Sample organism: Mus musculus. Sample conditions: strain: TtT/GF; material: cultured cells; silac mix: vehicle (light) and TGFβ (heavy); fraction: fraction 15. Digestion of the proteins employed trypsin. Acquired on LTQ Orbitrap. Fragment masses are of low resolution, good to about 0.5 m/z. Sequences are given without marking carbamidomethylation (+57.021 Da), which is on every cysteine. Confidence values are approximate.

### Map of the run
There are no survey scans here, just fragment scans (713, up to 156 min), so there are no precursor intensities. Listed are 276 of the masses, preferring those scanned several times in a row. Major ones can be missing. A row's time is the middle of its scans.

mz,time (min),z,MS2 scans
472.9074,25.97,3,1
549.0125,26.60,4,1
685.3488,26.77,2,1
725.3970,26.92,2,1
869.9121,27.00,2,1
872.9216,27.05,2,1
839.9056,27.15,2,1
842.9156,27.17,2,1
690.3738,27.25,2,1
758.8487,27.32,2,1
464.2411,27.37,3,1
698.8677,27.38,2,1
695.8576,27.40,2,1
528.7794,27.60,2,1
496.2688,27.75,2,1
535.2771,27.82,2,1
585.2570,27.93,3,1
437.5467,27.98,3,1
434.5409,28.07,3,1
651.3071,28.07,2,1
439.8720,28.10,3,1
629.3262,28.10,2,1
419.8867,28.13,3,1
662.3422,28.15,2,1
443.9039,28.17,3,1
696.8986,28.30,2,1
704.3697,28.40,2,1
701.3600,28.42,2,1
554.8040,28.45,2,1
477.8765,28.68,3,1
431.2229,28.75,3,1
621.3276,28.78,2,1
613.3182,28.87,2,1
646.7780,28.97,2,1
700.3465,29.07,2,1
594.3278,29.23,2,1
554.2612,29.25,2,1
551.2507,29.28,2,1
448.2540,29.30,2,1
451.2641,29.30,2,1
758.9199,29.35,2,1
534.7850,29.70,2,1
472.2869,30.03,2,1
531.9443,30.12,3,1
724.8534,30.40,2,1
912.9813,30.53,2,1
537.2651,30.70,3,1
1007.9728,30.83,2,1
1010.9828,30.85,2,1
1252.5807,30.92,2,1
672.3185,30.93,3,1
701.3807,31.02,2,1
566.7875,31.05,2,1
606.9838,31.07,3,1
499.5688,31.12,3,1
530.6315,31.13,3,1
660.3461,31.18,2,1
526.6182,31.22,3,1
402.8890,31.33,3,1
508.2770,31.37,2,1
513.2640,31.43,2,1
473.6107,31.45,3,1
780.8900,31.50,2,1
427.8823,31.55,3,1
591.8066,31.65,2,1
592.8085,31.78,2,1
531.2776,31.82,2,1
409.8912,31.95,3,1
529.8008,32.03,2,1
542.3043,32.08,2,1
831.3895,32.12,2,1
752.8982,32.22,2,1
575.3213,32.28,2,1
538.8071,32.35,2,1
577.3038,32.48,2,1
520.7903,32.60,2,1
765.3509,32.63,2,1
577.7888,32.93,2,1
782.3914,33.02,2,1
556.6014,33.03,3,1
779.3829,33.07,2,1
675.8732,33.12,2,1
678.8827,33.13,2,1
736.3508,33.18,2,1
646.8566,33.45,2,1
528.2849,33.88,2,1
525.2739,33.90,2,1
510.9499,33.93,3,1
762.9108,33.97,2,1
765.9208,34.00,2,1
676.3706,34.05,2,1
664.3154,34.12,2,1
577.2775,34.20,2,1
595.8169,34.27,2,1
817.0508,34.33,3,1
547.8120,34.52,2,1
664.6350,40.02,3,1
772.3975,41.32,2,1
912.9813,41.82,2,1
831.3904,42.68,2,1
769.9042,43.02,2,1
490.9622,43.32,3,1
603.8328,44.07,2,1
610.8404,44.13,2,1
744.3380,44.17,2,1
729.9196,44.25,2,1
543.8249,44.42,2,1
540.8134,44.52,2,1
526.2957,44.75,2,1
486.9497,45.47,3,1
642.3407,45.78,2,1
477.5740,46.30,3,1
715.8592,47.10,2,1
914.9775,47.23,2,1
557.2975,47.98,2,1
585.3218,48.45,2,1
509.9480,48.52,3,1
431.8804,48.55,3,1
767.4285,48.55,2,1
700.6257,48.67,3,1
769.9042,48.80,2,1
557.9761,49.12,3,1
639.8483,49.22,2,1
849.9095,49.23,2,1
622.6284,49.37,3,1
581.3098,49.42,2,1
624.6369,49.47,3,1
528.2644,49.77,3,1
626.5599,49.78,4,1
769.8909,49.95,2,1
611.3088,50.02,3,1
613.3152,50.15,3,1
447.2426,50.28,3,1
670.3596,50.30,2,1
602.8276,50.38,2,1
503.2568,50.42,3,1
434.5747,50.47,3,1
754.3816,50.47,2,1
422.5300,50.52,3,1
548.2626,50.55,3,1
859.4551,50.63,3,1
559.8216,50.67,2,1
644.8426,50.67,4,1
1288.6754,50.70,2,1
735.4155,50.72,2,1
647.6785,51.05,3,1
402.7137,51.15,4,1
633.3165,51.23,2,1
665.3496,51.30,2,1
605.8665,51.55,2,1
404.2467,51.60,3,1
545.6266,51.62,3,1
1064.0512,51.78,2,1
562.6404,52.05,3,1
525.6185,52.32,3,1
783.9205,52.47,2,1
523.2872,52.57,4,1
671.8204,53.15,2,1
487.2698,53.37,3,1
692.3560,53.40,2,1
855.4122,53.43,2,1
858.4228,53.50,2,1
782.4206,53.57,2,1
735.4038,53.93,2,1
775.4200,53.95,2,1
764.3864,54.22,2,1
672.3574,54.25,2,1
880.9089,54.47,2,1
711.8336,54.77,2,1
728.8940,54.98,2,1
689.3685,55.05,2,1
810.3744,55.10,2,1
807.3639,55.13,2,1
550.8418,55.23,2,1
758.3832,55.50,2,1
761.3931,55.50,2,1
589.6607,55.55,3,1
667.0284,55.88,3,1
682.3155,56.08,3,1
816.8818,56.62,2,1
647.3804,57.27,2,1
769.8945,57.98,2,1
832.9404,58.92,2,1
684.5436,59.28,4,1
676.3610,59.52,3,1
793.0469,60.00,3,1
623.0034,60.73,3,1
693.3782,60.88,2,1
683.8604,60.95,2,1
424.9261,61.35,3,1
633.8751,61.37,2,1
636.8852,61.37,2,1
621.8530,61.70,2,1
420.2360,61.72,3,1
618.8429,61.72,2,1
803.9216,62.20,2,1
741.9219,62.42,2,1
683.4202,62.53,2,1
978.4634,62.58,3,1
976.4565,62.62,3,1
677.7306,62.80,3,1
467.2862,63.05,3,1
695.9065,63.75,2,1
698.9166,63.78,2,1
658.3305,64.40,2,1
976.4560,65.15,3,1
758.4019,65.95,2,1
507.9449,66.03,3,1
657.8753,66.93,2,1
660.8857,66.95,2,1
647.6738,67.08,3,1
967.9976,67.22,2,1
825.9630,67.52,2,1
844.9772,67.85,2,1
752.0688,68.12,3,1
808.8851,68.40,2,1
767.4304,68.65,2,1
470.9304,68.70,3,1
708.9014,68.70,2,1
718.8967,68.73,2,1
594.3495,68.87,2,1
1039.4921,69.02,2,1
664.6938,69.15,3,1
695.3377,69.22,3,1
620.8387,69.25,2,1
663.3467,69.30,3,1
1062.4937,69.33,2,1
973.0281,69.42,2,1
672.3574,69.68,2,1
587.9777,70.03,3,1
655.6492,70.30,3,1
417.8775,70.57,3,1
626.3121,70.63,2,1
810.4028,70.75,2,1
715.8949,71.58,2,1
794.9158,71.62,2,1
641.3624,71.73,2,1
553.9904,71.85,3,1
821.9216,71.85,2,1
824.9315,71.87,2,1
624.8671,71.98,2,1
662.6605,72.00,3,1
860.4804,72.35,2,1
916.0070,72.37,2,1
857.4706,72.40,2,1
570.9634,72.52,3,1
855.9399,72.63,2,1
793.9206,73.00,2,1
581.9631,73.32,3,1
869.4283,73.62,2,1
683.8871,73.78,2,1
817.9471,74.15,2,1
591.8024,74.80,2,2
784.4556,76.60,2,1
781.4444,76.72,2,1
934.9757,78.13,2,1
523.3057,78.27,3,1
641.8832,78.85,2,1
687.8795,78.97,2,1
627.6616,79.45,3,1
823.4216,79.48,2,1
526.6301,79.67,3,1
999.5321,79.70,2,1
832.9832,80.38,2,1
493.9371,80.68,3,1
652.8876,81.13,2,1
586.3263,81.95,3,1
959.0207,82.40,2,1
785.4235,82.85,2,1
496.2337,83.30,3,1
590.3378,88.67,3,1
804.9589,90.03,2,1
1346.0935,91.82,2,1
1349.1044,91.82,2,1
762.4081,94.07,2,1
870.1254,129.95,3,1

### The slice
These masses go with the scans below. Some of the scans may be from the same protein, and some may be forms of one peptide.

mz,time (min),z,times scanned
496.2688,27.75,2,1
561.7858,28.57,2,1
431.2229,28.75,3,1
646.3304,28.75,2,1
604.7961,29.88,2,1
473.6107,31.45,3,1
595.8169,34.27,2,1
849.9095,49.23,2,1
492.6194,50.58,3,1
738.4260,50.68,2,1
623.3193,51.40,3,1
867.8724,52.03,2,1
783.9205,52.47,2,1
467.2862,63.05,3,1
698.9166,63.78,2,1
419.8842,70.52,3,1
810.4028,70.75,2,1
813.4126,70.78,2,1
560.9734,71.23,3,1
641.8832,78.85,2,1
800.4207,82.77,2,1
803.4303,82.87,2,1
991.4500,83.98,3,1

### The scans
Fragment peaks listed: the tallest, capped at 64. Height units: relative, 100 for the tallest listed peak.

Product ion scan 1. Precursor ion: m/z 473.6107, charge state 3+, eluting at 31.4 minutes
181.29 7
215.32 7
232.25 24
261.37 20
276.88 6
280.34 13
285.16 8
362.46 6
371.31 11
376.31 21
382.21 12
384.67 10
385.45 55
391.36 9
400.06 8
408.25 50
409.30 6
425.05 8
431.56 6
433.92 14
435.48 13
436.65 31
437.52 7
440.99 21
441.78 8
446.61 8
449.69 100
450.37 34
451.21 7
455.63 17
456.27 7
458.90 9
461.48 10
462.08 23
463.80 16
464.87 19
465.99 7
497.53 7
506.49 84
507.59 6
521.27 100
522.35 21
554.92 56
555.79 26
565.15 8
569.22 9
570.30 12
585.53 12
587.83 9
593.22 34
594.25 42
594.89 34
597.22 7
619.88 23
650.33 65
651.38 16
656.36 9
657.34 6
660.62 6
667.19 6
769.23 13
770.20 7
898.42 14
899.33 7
Annotation: 408.25 -> y3, 521.27 -> y4, 261.37 -> y4++, 650.33 -> y5, 382.21 -> y6++, 594.25 -> y10++, 232.25 -> b2, 569.22 -> b5, 285.16 -> b5++, 656.36 -> b6, 385.45 -> b7++, 898.42 -> b8, 449.69 -> b8++, 506.49 -> b9++, 570.30 -> b10++, 619.88 -> b11++, 376.31 -> b7-H2O++, 409.30 -> y3 13C, 522.35 -> y4 13C, 651.38 -> y5 13C, 899.33 -> b8 13C
Top candidate: K(+6)PHAESLELQVR(+6) (secure)

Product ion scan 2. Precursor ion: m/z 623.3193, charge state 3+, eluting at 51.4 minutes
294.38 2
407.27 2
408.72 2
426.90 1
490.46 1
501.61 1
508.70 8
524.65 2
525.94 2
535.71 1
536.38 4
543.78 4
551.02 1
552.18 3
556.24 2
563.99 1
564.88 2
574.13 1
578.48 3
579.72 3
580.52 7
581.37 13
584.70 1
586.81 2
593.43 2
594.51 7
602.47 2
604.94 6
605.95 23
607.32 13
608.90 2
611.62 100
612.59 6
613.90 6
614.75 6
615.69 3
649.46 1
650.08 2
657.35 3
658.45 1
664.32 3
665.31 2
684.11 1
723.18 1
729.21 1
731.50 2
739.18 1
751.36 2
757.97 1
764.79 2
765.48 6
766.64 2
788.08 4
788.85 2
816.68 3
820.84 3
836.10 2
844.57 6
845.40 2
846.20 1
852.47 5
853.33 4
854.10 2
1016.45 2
Annotation: 536.38 -> y4, 664.32 -> y5, 765.48 -> y6, 852.47 -> y7, 608.90 -> y10++, 1016.45 -> b8, 552.18 -> b9++, 731.50 -> b12++, 788.08 -> b13++, 844.57 -> b14++, 508.70 -> b8++ or y8++, 766.64 -> y6 13C
Top candidate: IIQHCSNYSTQELLR(+6) (secure)

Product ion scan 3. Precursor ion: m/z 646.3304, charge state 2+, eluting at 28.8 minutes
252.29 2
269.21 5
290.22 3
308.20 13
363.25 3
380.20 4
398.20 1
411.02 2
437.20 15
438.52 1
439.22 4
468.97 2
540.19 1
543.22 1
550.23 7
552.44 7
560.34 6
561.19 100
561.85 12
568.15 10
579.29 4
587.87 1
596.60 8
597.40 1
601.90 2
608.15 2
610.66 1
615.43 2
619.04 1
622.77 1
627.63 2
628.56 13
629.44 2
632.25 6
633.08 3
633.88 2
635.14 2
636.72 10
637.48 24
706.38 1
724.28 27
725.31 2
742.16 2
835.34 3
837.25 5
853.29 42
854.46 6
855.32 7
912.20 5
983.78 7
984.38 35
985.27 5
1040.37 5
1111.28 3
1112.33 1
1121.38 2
Annotation: 380.20 -> y3, 437.20 -> y4, 724.28 -> y7, 853.29 -> y8, 984.38 -> y9, 561.19 -> y10++, 308.20 -> b3, 439.22 -> b4, 568.15 -> b5, 855.32 -> b8, 912.20 -> b9, 1040.37 -> b10, 1111.28 -> b11, 835.34 -> y8-H2O, 837.25 -> b8-H2O, 637.48 -> p-H2O++, 725.31 -> y7 13C, 854.46 -> y8 13C, 985.27 -> y9 13C, 1112.33 -> b11 13C
Top candidate: VAHMESSLGQAR(+6) (secure)

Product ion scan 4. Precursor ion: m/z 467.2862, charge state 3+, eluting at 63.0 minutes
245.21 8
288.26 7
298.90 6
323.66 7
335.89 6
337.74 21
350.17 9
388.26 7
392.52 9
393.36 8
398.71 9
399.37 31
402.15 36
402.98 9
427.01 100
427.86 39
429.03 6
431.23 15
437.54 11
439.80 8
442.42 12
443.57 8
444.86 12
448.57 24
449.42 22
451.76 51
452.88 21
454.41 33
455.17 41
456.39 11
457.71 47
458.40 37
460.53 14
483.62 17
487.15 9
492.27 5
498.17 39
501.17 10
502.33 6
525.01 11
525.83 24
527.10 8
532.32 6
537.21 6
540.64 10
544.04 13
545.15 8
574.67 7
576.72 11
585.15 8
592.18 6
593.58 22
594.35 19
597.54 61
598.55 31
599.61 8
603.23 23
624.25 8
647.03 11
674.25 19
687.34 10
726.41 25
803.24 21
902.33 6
Annotation: 498.17 -> y4, 597.54 -> y5, 726.41 -> y6, 448.57 -> y8++, 525.83 -> y10++, 350.17 -> b3, 603.23 -> b6, 674.25 -> b7, 337.74 -> b7++, 803.24 -> b8, 402.15 -> b8++, 902.33 -> b9, 451.76 -> b9++, 501.17 -> b10++, 574.67 -> b11++, 624.25 -> b12++, 439.80 -> y8-H2O++, 492.27 -> b10-H2O++, 399.37 -> y7++ or y3, 598.55 -> y5 13C
Top candidate: LVHPGVAEVVFVK(+6) (secure)

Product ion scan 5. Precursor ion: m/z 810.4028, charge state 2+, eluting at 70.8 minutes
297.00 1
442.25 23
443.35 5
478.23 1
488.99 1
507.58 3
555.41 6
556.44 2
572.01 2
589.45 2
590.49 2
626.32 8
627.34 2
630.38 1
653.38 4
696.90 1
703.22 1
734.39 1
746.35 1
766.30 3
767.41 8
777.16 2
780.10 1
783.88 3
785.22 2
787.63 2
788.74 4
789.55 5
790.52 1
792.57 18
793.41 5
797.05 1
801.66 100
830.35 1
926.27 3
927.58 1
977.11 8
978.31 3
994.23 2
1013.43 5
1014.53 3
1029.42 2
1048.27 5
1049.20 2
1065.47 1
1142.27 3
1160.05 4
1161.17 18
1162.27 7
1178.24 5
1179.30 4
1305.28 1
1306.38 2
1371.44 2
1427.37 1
Annotation: 442.25 -> y4, 555.41 -> y5, 626.32 -> y6, 789.55 -> y7, 926.27 -> y8, 1013.43 -> y9, 572.01 -> y10++, 653.38 -> y11++, 994.23 -> b7, 1178.24 -> b9, 977.11 -> b7-NH3, 1048.27 -> b8-NH3, 1161.17 -> b9-NH3, 801.66 -> p-H2O++, 443.35 -> y4 13C, 556.44 -> y5 13C, 627.34 -> y6 13C, 790.52 -> y7 13C, 1014.53 -> y9 13C, 1049.20 -> b8-NH3 13C, 1162.27 -> b9-NH3 13C, 1179.30 -> b9 13C
Top candidate: QWYESHYALPLGR (secure)

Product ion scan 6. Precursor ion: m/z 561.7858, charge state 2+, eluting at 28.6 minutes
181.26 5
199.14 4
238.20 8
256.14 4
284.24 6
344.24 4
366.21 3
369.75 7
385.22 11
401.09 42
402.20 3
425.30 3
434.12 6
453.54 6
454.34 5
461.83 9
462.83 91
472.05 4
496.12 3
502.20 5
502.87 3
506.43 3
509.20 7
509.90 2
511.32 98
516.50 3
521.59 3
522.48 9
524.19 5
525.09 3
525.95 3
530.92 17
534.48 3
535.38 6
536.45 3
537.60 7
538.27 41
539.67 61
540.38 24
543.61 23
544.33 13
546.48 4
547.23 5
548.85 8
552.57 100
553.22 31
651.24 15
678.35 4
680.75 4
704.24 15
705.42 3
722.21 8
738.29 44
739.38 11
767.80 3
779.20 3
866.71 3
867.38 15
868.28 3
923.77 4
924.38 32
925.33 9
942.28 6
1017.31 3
Annotation: 344.24 -> y2, 401.09 -> y3, 538.27 -> y4, 651.24 -> y5, 738.29 -> y6, 369.75 -> y6++, 867.38 -> y7, 434.12 -> y7++, 924.38 -> y8, 462.83 -> y8++, 511.32 -> y9++, 199.14 -> b2, 256.14 -> b3, 385.22 -> b4, 472.05 -> b5, 722.21 -> b7, 779.20 -> b8, 942.28 -> b9, 704.24 -> b7-H2O, 552.57 -> p-H2O++, 402.20 -> y3 13C, 705.42 -> b7-H2O 13C, 739.38 -> y6 13C, 868.28 -> y7 13C, 925.33 -> y8 13C
Top candidate: TPGESLHGYR(+6) (secure)

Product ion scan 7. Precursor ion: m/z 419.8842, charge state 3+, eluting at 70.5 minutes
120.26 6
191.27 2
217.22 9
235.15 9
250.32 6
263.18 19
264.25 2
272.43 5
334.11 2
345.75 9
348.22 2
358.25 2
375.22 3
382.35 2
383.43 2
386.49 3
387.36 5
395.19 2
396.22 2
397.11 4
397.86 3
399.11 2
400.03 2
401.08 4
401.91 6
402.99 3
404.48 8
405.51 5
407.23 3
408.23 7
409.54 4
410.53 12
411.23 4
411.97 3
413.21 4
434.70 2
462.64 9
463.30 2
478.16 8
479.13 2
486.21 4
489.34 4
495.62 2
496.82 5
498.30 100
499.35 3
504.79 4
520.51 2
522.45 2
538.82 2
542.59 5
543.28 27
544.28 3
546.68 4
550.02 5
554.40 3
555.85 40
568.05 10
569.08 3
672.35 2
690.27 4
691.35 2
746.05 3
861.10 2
Annotation: 250.32 -> y2, 486.21 -> y4, 543.28 -> y5, 272.43 -> y5++, 690.27 -> y6, 345.75 -> y6++, 462.64 -> y8++, 498.30 -> y9++, 555.85 -> y10++, 263.18 -> b2, 334.11 -> b3, 568.05 -> b5, 504.79 -> b9++, 235.15 -> a2, 410.53 -> y7-H2O++ or y7-NH3++, 544.28 -> y5 13C, 569.08 -> b5 13C, 691.35 -> y6 13C
Top candidate: FDASFFGVHPK(+6) (secure)

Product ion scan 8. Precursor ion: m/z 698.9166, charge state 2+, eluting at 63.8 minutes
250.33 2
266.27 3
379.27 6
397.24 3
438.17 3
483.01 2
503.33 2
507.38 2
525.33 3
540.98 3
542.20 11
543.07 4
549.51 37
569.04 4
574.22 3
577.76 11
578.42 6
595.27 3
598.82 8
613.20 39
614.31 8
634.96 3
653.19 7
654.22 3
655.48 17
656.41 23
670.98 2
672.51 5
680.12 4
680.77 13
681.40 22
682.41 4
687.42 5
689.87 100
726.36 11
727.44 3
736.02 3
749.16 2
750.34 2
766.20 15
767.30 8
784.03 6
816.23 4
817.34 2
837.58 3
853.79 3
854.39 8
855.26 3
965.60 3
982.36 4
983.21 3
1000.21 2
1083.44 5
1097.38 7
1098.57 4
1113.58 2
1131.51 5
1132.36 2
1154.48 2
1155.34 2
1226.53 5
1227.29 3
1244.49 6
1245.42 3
Annotation: 379.27 -> y3, 613.20 -> y5, 726.36 -> y6, 854.39 -> y7, 982.36 -> y8, 1083.44 -> y9, 542.20 -> y9++, 1154.48 -> y10, 577.76 -> y10++, 1131.51 -> b10, 1244.49 -> b11, 595.27 -> y5-H2O, 653.19 -> b6-H2O, 766.20 -> b7-H2O, 1113.58 -> b10-H2O, 1226.53 -> b11-H2O, 689.87 -> p-H2O++, 614.31 -> y5 13C, 727.44 -> y6 13C, 855.26 -> y7 13C, 983.21 -> y8 13C, 1132.36 -> b10 13C, 1245.42 -> b11 13C
Top candidate: ELATQQLPHLLK(+6) (secure)

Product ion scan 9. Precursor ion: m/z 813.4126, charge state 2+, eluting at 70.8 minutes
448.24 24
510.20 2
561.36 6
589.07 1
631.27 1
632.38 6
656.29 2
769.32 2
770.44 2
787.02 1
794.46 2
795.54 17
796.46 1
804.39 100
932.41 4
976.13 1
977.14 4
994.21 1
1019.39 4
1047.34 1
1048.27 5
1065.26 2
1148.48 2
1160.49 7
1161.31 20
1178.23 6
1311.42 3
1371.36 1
Compared with scan 5, this peptide measures about 6.02 Da heavier. Recurring here: scan 5's b7 and b9. Moved by the same mass: that scan's y4 to 448.24, y5 to 561.36, y6 to 632.38, y7 to 795.54, y8 to 932.41.
Annotation: 448.24 -> y4, 561.36 -> y5, 632.38 -> y6, 795.54 -> y7, 932.41 -> y8, 1019.39 -> y9, 1311.42 -> y11, 656.29 -> y11++, 994.21 -> b7, 1065.26 -> b8, 1178.23 -> b9, 589.07 -> b4-H2O, 977.14 -> b7-NH3, 1047.34 -> b8-H2O, 1048.27 -> b8-NH3, 1160.49 -> b9-H2O, 1161.31 -> b9-NH3, 804.39 -> p-H2O++, 796.46 -> y7 13C
Top candidate: QWYESHYALPLGR(+6) (secure)

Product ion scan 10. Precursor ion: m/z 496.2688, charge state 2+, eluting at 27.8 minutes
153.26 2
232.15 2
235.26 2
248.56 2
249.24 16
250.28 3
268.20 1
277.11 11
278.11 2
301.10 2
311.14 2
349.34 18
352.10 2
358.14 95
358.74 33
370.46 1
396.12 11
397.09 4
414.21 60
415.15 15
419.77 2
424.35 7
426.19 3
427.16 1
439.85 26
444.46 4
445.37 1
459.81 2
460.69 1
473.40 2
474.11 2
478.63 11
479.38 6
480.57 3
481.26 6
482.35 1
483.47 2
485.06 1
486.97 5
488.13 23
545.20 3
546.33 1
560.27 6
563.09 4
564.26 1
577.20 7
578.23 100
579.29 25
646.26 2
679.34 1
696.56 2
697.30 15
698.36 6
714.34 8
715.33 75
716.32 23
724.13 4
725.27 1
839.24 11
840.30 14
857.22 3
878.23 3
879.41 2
Annotation: 481.26 -> y4, 578.23 -> y5, 715.33 -> y6, 358.14 -> y6++, 439.85 -> y7++, 277.11 -> b2, 414.21 -> b3, 839.24 -> b7, 560.27 -> y5-H2O, 697.30 -> y6-H2O, 349.34 -> y6-H2O++, 396.12 -> b3-H2O, 249.24 -> a2, 397.09 -> b3-H2O 13C, 415.15 -> b3 13C, 482.35 -> y4 13C, 579.29 -> y5 13C, 716.32 -> y6 13C
Top candidate: IYHPNVDK(+6) (secure)

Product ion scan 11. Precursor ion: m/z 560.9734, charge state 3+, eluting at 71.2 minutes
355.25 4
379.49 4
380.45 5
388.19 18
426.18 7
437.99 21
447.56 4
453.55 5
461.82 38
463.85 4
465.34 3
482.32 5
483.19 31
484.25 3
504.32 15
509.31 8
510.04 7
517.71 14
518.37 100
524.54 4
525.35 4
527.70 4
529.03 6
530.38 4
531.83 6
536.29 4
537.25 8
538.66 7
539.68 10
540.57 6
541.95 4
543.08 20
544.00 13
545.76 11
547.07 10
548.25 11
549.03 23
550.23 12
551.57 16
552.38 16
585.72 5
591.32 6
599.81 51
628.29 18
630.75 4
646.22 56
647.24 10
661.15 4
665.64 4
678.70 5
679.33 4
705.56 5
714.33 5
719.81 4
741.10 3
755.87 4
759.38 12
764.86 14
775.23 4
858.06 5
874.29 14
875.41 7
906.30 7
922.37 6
Annotation: 426.18 -> y4, 483.19 -> y5, 646.22 -> y6, 759.38 -> y7, 517.71 -> y9++, 630.75 -> y11++, 388.19 -> b7++, 922.37 -> b8, 461.82 -> b8++, 599.81 -> b10++, 714.33 -> b13++, 764.86 -> b14++, 628.29 -> b11++ or y6-H2O, 484.25 -> y5 13C
Top candidate: LHGLPEQFLYGTATK(+6) (secure)

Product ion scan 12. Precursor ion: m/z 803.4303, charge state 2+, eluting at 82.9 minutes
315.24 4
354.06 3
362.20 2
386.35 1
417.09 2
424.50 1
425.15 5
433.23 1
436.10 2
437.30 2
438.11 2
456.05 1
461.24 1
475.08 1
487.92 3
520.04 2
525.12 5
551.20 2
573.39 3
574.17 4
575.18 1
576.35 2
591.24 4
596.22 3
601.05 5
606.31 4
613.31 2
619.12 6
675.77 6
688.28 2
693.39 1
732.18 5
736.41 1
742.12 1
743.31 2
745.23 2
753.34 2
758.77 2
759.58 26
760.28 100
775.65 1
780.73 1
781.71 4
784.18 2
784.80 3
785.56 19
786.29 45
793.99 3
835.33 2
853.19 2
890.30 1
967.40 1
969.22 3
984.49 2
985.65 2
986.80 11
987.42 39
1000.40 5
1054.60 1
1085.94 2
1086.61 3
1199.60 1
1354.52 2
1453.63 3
Annotation: 438.11 -> y3, 606.31 -> y5, 753.34 -> y6, 987.42 -> y8, 1086.61 -> y9, 520.04 -> b5, 619.12 -> b6, 853.19 -> b8, 1000.40 -> b9, 1453.63 -> b13, 591.24 -> a6
Top candidate: YGGELVPHFPAWVK(+6) (secure)

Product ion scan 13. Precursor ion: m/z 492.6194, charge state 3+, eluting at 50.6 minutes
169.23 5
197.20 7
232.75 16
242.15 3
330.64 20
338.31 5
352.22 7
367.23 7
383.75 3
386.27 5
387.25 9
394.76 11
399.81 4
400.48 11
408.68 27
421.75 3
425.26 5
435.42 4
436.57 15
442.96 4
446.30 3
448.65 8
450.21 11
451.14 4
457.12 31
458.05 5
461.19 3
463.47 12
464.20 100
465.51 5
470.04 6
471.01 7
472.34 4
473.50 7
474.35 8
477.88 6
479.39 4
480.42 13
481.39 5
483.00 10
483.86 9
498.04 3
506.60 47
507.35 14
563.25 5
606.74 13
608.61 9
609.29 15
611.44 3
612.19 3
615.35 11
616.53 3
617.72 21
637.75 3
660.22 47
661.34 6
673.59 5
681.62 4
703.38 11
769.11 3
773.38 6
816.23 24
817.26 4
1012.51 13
Annotation: 367.23 -> y3, 464.20 -> y4, 232.75 -> y4++, 563.25 -> y5, 660.22 -> y6, 330.64 -> y6++, 773.38 -> y7, 387.25 -> y7++, 436.57 -> y8++, 617.72 -> y11++, 242.15 -> b2, 703.38 -> b6, 816.23 -> b7, 408.68 -> b7++, 457.12 -> b8++, 1012.51 -> b9, 506.60 -> b9++, 448.65 -> b8-NH3++ or b8-H2O++, 609.29 -> y11-NH3++ or y11-H2O++, 661.34 -> y6 13C, 817.26 -> b7 13C
Top candidate: LQQHPVLPVPGER(+6) (secure)

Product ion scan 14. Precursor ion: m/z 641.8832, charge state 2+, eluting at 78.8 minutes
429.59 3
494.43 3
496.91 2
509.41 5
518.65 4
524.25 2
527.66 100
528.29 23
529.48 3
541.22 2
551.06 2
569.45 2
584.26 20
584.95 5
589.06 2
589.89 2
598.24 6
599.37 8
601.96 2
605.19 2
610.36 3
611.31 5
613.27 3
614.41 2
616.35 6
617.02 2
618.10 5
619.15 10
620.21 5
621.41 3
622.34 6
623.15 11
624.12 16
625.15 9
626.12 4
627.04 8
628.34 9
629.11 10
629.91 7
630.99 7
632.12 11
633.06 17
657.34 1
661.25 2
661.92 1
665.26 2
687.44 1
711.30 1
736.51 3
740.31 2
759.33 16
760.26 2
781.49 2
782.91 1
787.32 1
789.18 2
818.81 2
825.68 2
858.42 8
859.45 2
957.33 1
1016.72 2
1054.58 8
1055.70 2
Annotation: 494.43 -> y4, 622.34 -> y5, 759.33 -> y6, 858.42 -> y7, 1054.58 -> y9, 527.66 -> y9++, 584.26 -> y10++, 524.25 -> b5, 789.18 -> b7, 633.06 -> p-H2O++, 760.26 -> y6 13C, 859.45 -> y7 13C, 1055.70 -> y9 13C
Top candidate: DIPVVHQLLSR(+6) (secure)

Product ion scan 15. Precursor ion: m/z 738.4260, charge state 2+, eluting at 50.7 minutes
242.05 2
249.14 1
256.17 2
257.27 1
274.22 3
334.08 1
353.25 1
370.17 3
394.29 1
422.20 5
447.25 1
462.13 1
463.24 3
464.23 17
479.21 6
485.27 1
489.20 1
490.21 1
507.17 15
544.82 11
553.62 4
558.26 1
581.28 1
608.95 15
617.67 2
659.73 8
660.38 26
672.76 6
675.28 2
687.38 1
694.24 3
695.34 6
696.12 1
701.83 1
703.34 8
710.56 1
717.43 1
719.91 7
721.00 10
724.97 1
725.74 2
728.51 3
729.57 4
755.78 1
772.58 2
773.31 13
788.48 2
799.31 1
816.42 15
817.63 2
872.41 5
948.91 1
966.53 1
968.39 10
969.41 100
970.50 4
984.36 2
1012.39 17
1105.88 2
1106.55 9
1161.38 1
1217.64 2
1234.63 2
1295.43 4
The same neutral mass as scan 13, at another charge and at about the same time. The peaks in common include that scan's b6, b7, b9, y4, y6 and y7.
Annotation: 464.23 -> y4, 660.38 -> y6, 773.31 -> y7, 872.41 -> y8, 969.41 -> y9, 1106.55 -> y10, 1234.63 -> y11, 370.17 -> b3, 507.17 -> b4, 703.34 -> b6, 816.42 -> b7, 1012.39 -> b9, 1295.43 -> b12, 544.82 -> y10-H2O++, 1217.64 -> y11-NH3, 608.95 -> y11-H2O++, 672.76 -> y12-H2O++, 479.21 -> a4, 788.48 -> a7, 729.57 -> p-H2O++, 970.50 -> y9 13C
Top candidate: LQQHPVLPVPGER(+6) (secure)

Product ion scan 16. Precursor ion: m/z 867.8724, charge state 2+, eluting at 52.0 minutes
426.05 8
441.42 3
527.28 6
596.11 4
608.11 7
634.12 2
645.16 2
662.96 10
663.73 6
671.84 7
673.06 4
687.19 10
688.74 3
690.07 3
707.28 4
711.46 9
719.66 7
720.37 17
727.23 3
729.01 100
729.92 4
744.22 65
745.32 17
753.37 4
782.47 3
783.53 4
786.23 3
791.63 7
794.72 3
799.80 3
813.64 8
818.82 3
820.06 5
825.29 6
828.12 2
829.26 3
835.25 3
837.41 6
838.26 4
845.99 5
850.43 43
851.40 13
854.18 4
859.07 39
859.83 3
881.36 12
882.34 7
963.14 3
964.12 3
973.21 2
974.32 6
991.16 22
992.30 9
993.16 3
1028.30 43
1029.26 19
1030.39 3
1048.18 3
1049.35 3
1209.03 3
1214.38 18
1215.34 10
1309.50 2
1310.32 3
Annotation: 426.05 -> y4, 527.28 -> y5, 687.19 -> y6, 744.22 -> y7, 881.36 -> y8, 1028.30 -> y9, 1214.38 -> y10, 729.01 -> y12++, 786.23 -> y13++, 707.28 -> b5, 854.18 -> b6, 991.16 -> b7, 1309.50 -> b10, 727.23 -> y7-NH3, 690.07 -> b5-NH3, 973.21 -> b7-H2O, 974.32 -> b7-NH3, 859.07 -> p-H2O++, 745.32 -> y7 13C, 882.34 -> y8 13C, 992.30 -> b7 13C, 1029.26 -> y9 13C, 1215.34 -> y10 13C
Top candidate: YDNQWFHGCTSTGR(+6) (secure)

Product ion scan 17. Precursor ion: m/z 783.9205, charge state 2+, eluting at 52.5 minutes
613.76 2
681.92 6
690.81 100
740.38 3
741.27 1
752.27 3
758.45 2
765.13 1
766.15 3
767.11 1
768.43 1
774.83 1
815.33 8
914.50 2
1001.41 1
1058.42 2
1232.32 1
Annotation: 758.45 -> y8, 815.33 -> y9, 914.50 -> y10, 1058.42 -> y12, 613.76 -> y14++, 690.81 -> y16++, 752.27 -> b9, 740.38 -> y8-H2O, 681.92 -> y16-H2O++
Top candidate: GEPGPAGSVGPVGAVGPR(+6) (probable)

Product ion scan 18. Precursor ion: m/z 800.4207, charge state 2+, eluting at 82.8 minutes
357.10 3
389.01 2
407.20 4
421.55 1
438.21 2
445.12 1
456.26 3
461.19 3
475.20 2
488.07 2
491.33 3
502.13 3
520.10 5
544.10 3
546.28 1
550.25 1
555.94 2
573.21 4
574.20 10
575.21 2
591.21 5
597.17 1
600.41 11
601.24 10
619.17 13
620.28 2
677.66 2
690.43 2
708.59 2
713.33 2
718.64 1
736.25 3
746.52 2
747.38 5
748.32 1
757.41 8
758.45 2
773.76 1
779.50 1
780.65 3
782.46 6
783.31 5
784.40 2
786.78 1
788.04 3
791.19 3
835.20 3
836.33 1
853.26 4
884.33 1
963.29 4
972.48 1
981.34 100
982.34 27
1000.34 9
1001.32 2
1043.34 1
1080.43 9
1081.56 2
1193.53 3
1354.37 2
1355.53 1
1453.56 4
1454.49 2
Compared with scan 12, this peptide measures about 6.02 Da lighter. The peaks in common include that scan's b5, b6, b8, b9 and b13. Moved by the same mass: that scan's y5 to 600.41, y6 to 747.38, y8 to 981.34, y9 to 1080.43.
Annotation: 600.41 -> y5, 747.38 -> y6, 981.34 -> y8, 491.33 -> y8++, 1080.43 -> y9, 1193.53 -> y10, 520.10 -> b5, 619.17 -> b6, 853.26 -> b8, 1000.34 -> b9, 677.66 -> b12++, 1453.56 -> b13, 389.01 -> b4-H2O, 502.13 -> b5-H2O, 835.20 -> b8-H2O, 591.21 -> a6, 791.19 -> p-H2O++, 620.28 -> b6 13C, 748.32 -> y6 13C, 836.33 -> b8-H2O 13C, 1001.32 -> b9 13C, 1081.56 -> y9 13C, 1454.49 -> b13 13C
Top candidate: YGGELVPHFPAWVK (secure)

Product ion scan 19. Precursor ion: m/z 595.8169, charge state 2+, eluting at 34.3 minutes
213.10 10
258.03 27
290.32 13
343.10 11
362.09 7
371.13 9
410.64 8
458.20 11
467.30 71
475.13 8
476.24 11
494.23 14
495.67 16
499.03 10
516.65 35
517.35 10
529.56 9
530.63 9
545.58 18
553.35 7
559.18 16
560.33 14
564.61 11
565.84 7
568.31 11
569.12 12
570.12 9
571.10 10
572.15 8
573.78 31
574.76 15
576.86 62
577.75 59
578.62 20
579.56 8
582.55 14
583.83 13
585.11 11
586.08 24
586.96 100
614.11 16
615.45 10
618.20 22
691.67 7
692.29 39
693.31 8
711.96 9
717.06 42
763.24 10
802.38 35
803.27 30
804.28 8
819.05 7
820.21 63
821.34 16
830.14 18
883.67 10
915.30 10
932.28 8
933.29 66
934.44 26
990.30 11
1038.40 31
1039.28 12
Annotation: 476.24 -> y3, 692.29 -> y5, 820.21 -> y6, 410.64 -> y6++, 933.29 -> y7, 467.30 -> y7++, 516.65 -> y8++, 258.03 -> b3, 371.13 -> b4, 499.03 -> b5, 614.11 -> b6, 1038.40 -> b9, 559.18 -> y4-H2O, 915.30 -> y7-H2O, 343.10 -> a4, 458.20 -> y3-H2O or y7-H2O++, 586.96 -> p-H2O++, 693.31 -> y5 13C, 821.34 -> y6 13C, 934.44 -> y7 13C, 1039.28 -> b9 13C
Top candidate: TGVIQDTWHK(+6) (secure)

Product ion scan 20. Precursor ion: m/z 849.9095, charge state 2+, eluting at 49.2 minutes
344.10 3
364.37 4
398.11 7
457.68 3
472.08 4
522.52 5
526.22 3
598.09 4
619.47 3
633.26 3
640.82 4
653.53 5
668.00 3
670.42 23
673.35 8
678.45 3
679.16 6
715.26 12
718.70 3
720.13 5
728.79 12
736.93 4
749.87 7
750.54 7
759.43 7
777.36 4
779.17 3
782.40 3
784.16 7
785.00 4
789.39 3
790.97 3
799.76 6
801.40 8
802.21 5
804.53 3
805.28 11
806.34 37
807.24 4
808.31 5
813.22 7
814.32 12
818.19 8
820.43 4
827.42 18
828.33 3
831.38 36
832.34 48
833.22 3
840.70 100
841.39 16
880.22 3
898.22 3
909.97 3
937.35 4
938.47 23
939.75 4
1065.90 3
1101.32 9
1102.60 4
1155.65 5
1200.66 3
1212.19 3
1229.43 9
Annotation: 398.11 -> y3, 526.22 -> y4, 673.35 -> y5, 801.40 -> y6, 938.47 -> y7, 1101.32 -> y8, 1229.43 -> y9, 728.79 -> y11++, 1155.65 -> b9-H2O, 840.70 -> p-H2O++, 802.21 -> y6 13C
Top candidate: ELVQQYHQFQCGR(+6) (secure)

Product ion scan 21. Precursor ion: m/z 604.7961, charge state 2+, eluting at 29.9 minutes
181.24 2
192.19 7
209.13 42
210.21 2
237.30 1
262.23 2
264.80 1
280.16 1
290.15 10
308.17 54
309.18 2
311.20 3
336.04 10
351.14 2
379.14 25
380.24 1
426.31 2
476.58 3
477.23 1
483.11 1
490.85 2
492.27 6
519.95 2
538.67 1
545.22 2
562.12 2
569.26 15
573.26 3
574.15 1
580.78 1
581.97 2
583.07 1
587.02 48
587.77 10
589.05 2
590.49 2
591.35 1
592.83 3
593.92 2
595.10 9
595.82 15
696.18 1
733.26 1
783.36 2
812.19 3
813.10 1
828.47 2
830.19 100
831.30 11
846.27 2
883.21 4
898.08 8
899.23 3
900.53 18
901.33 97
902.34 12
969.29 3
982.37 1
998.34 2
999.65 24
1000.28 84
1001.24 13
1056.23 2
Annotation: 311.20 -> y3, 573.26 -> y5, 830.19 -> y7, 901.33 -> y8, 1000.28 -> y9, 569.26 -> y10++, 209.13 -> b2, 308.17 -> b3, 379.14 -> b4, 969.29 -> b9, 1056.23 -> b10, 812.19 -> y7-H2O, 883.21 -> y8-H2O, 290.15 -> b3-H2O, 181.24 -> a2, 351.14 -> a4, 595.82 -> p-H2O++, 380.24 -> b4 13C, 574.15 -> y5 13C, 813.10 -> y7-H2O 13C, 831.30 -> y7 13C, 902.34 -> y8 13C, 1001.24 -> y9 13C
Top candidate: AHVAPCFDASK(+6) (secure)

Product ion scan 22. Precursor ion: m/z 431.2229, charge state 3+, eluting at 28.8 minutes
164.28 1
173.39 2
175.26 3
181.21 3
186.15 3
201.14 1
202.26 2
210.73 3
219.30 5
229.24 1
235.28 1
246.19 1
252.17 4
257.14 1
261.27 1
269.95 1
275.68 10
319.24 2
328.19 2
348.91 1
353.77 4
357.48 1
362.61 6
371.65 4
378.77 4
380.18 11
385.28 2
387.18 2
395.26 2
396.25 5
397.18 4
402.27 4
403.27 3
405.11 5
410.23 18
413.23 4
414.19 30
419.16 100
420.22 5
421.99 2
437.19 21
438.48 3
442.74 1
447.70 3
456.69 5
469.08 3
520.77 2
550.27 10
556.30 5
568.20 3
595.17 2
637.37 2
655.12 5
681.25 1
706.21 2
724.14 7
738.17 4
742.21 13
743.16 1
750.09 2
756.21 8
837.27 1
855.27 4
The same neutral mass as scan 3, at another charge and at about the same time. Shared peaks include scan 3's b5, b8, y3 and y4.
Annotation: 181.21 -> y1, 252.17 -> y2, 380.18 -> y3, 437.19 -> y4, 550.27 -> y5, 568.20 -> b5, 655.12 -> b6, 742.21 -> b7, 371.65 -> b7++, 855.27 -> b8, 456.69 -> b9++, 520.77 -> b10++, 556.30 -> b11++, 275.68 -> y5++ or b5-H2O++, 419.16 -> y4-H2O or b8-H2O++, 743.16 -> b7 13C
Top candidate: VAHMESSLGQAR(+6) (secure)

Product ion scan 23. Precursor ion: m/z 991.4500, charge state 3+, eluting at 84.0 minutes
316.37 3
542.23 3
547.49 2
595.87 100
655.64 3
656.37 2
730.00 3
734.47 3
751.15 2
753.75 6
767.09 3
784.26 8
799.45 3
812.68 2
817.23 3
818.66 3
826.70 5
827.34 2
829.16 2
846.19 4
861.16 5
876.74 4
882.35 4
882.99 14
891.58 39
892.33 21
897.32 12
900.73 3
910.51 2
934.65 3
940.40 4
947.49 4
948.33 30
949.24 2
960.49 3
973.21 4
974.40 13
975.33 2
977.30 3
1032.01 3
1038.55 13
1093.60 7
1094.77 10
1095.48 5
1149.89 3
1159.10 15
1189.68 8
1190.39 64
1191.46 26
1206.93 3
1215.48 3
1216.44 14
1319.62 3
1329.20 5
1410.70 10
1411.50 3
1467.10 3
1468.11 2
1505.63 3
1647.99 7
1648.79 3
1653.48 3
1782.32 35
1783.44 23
Annotation: 542.23 -> y4, 656.37 -> y5, 784.26 -> y6, 897.32 -> y7, 1093.60 -> y9, 1190.39 -> y10, 595.87 -> y10++, 1319.62 -> y11, 1505.63 -> y12, 734.47 -> b12++, 1653.48 -> b13, 827.34 -> b13++, 1782.32 -> b14, 891.58 -> b14++, 940.40 -> b15++, 1038.55 -> b17++, 1094.77 -> b18++, 1159.10 -> b19++, 1216.44 -> b20++, 1329.20 -> b22++, 882.99 -> b14-H2O++, 1149.89 -> b19-H2O++, 1206.93 -> b20-H2O++, 1410.70 -> b23++ or y23-H2O++, 1191.46 -> y10 13C, 1783.44 -> b14 13C
Top candidate: K(+6)PEDWDEEMDGEWEPPVIQNPEYK(+6) (probable)

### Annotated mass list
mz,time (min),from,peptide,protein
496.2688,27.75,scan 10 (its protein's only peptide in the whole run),IYHPNVDK(+6),Ube2n (rests on one peptide)
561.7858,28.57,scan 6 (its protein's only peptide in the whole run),TPGESLHGYR(+6),Tmem214 (rests on one peptide)
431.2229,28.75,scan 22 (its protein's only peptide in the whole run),VAHMESSLGQAR(+6),Nes (rests on one peptide)
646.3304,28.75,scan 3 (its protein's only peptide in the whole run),VAHMESSLGQAR(+6),Nes (rests on one peptide)
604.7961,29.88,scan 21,AHVAPCFDASK(+6),Flna
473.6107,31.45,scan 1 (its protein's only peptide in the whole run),K(+6)PHAESLELQVR(+6),Esyt1 (rests on one peptide)
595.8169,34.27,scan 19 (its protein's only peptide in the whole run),TGVIQDTWHK(+6),Rrbp1 (rests on one peptide)
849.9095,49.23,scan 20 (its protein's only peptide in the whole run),ELVQQYHQFQCGR(+6),Babam2 (rests on one peptide)
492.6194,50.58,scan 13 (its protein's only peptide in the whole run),LQQHPVLPVPGER(+6),Mars1 (rests on one peptide)
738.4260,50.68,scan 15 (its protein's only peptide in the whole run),LQQHPVLPVPGER(+6),Mars1 (rests on one peptide)
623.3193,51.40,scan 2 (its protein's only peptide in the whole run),IIQHCSNYSTQELLR(+6),Dnm1l (rests on one peptide)
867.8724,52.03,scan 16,YDNQWFHGCTSTGR(+6),Mrc2
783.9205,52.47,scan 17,GEPGPAGSVGPVGAVGPR(+6),Col1a2
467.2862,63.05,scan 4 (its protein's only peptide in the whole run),LVHPGVAEVVFVK(+6),Poldip3 (rests on one peptide)
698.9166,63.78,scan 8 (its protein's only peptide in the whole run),ELATQQLPHLLK(+6),S100a13 (rests on one peptide)
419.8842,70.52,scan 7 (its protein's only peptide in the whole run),FDASFFGVHPK(+6),Fasn (rests on one peptide)
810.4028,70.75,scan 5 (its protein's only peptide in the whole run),QWYESHYALPLGR,Rps8 (rests on one peptide)
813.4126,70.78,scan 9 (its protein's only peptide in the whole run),QWYESHYALPLGR(+6),Rps8 (rests on one peptide)
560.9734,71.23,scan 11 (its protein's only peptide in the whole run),LHGLPEQFLYGTATK(+6),Top2b (rests on one peptide)
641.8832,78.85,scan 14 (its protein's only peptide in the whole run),DIPVVHQLLSR(+6),Nmt1 (rests on one peptide)
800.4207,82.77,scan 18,YGGELVPHFPAWVK,Flnb
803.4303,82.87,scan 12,YGGELVPHFPAWVK(+6),Flnb
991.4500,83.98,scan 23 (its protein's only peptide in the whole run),K(+6)PEDWDEEMDGEWEPPVIQNPEYK(+6),Calr (rests on one peptide)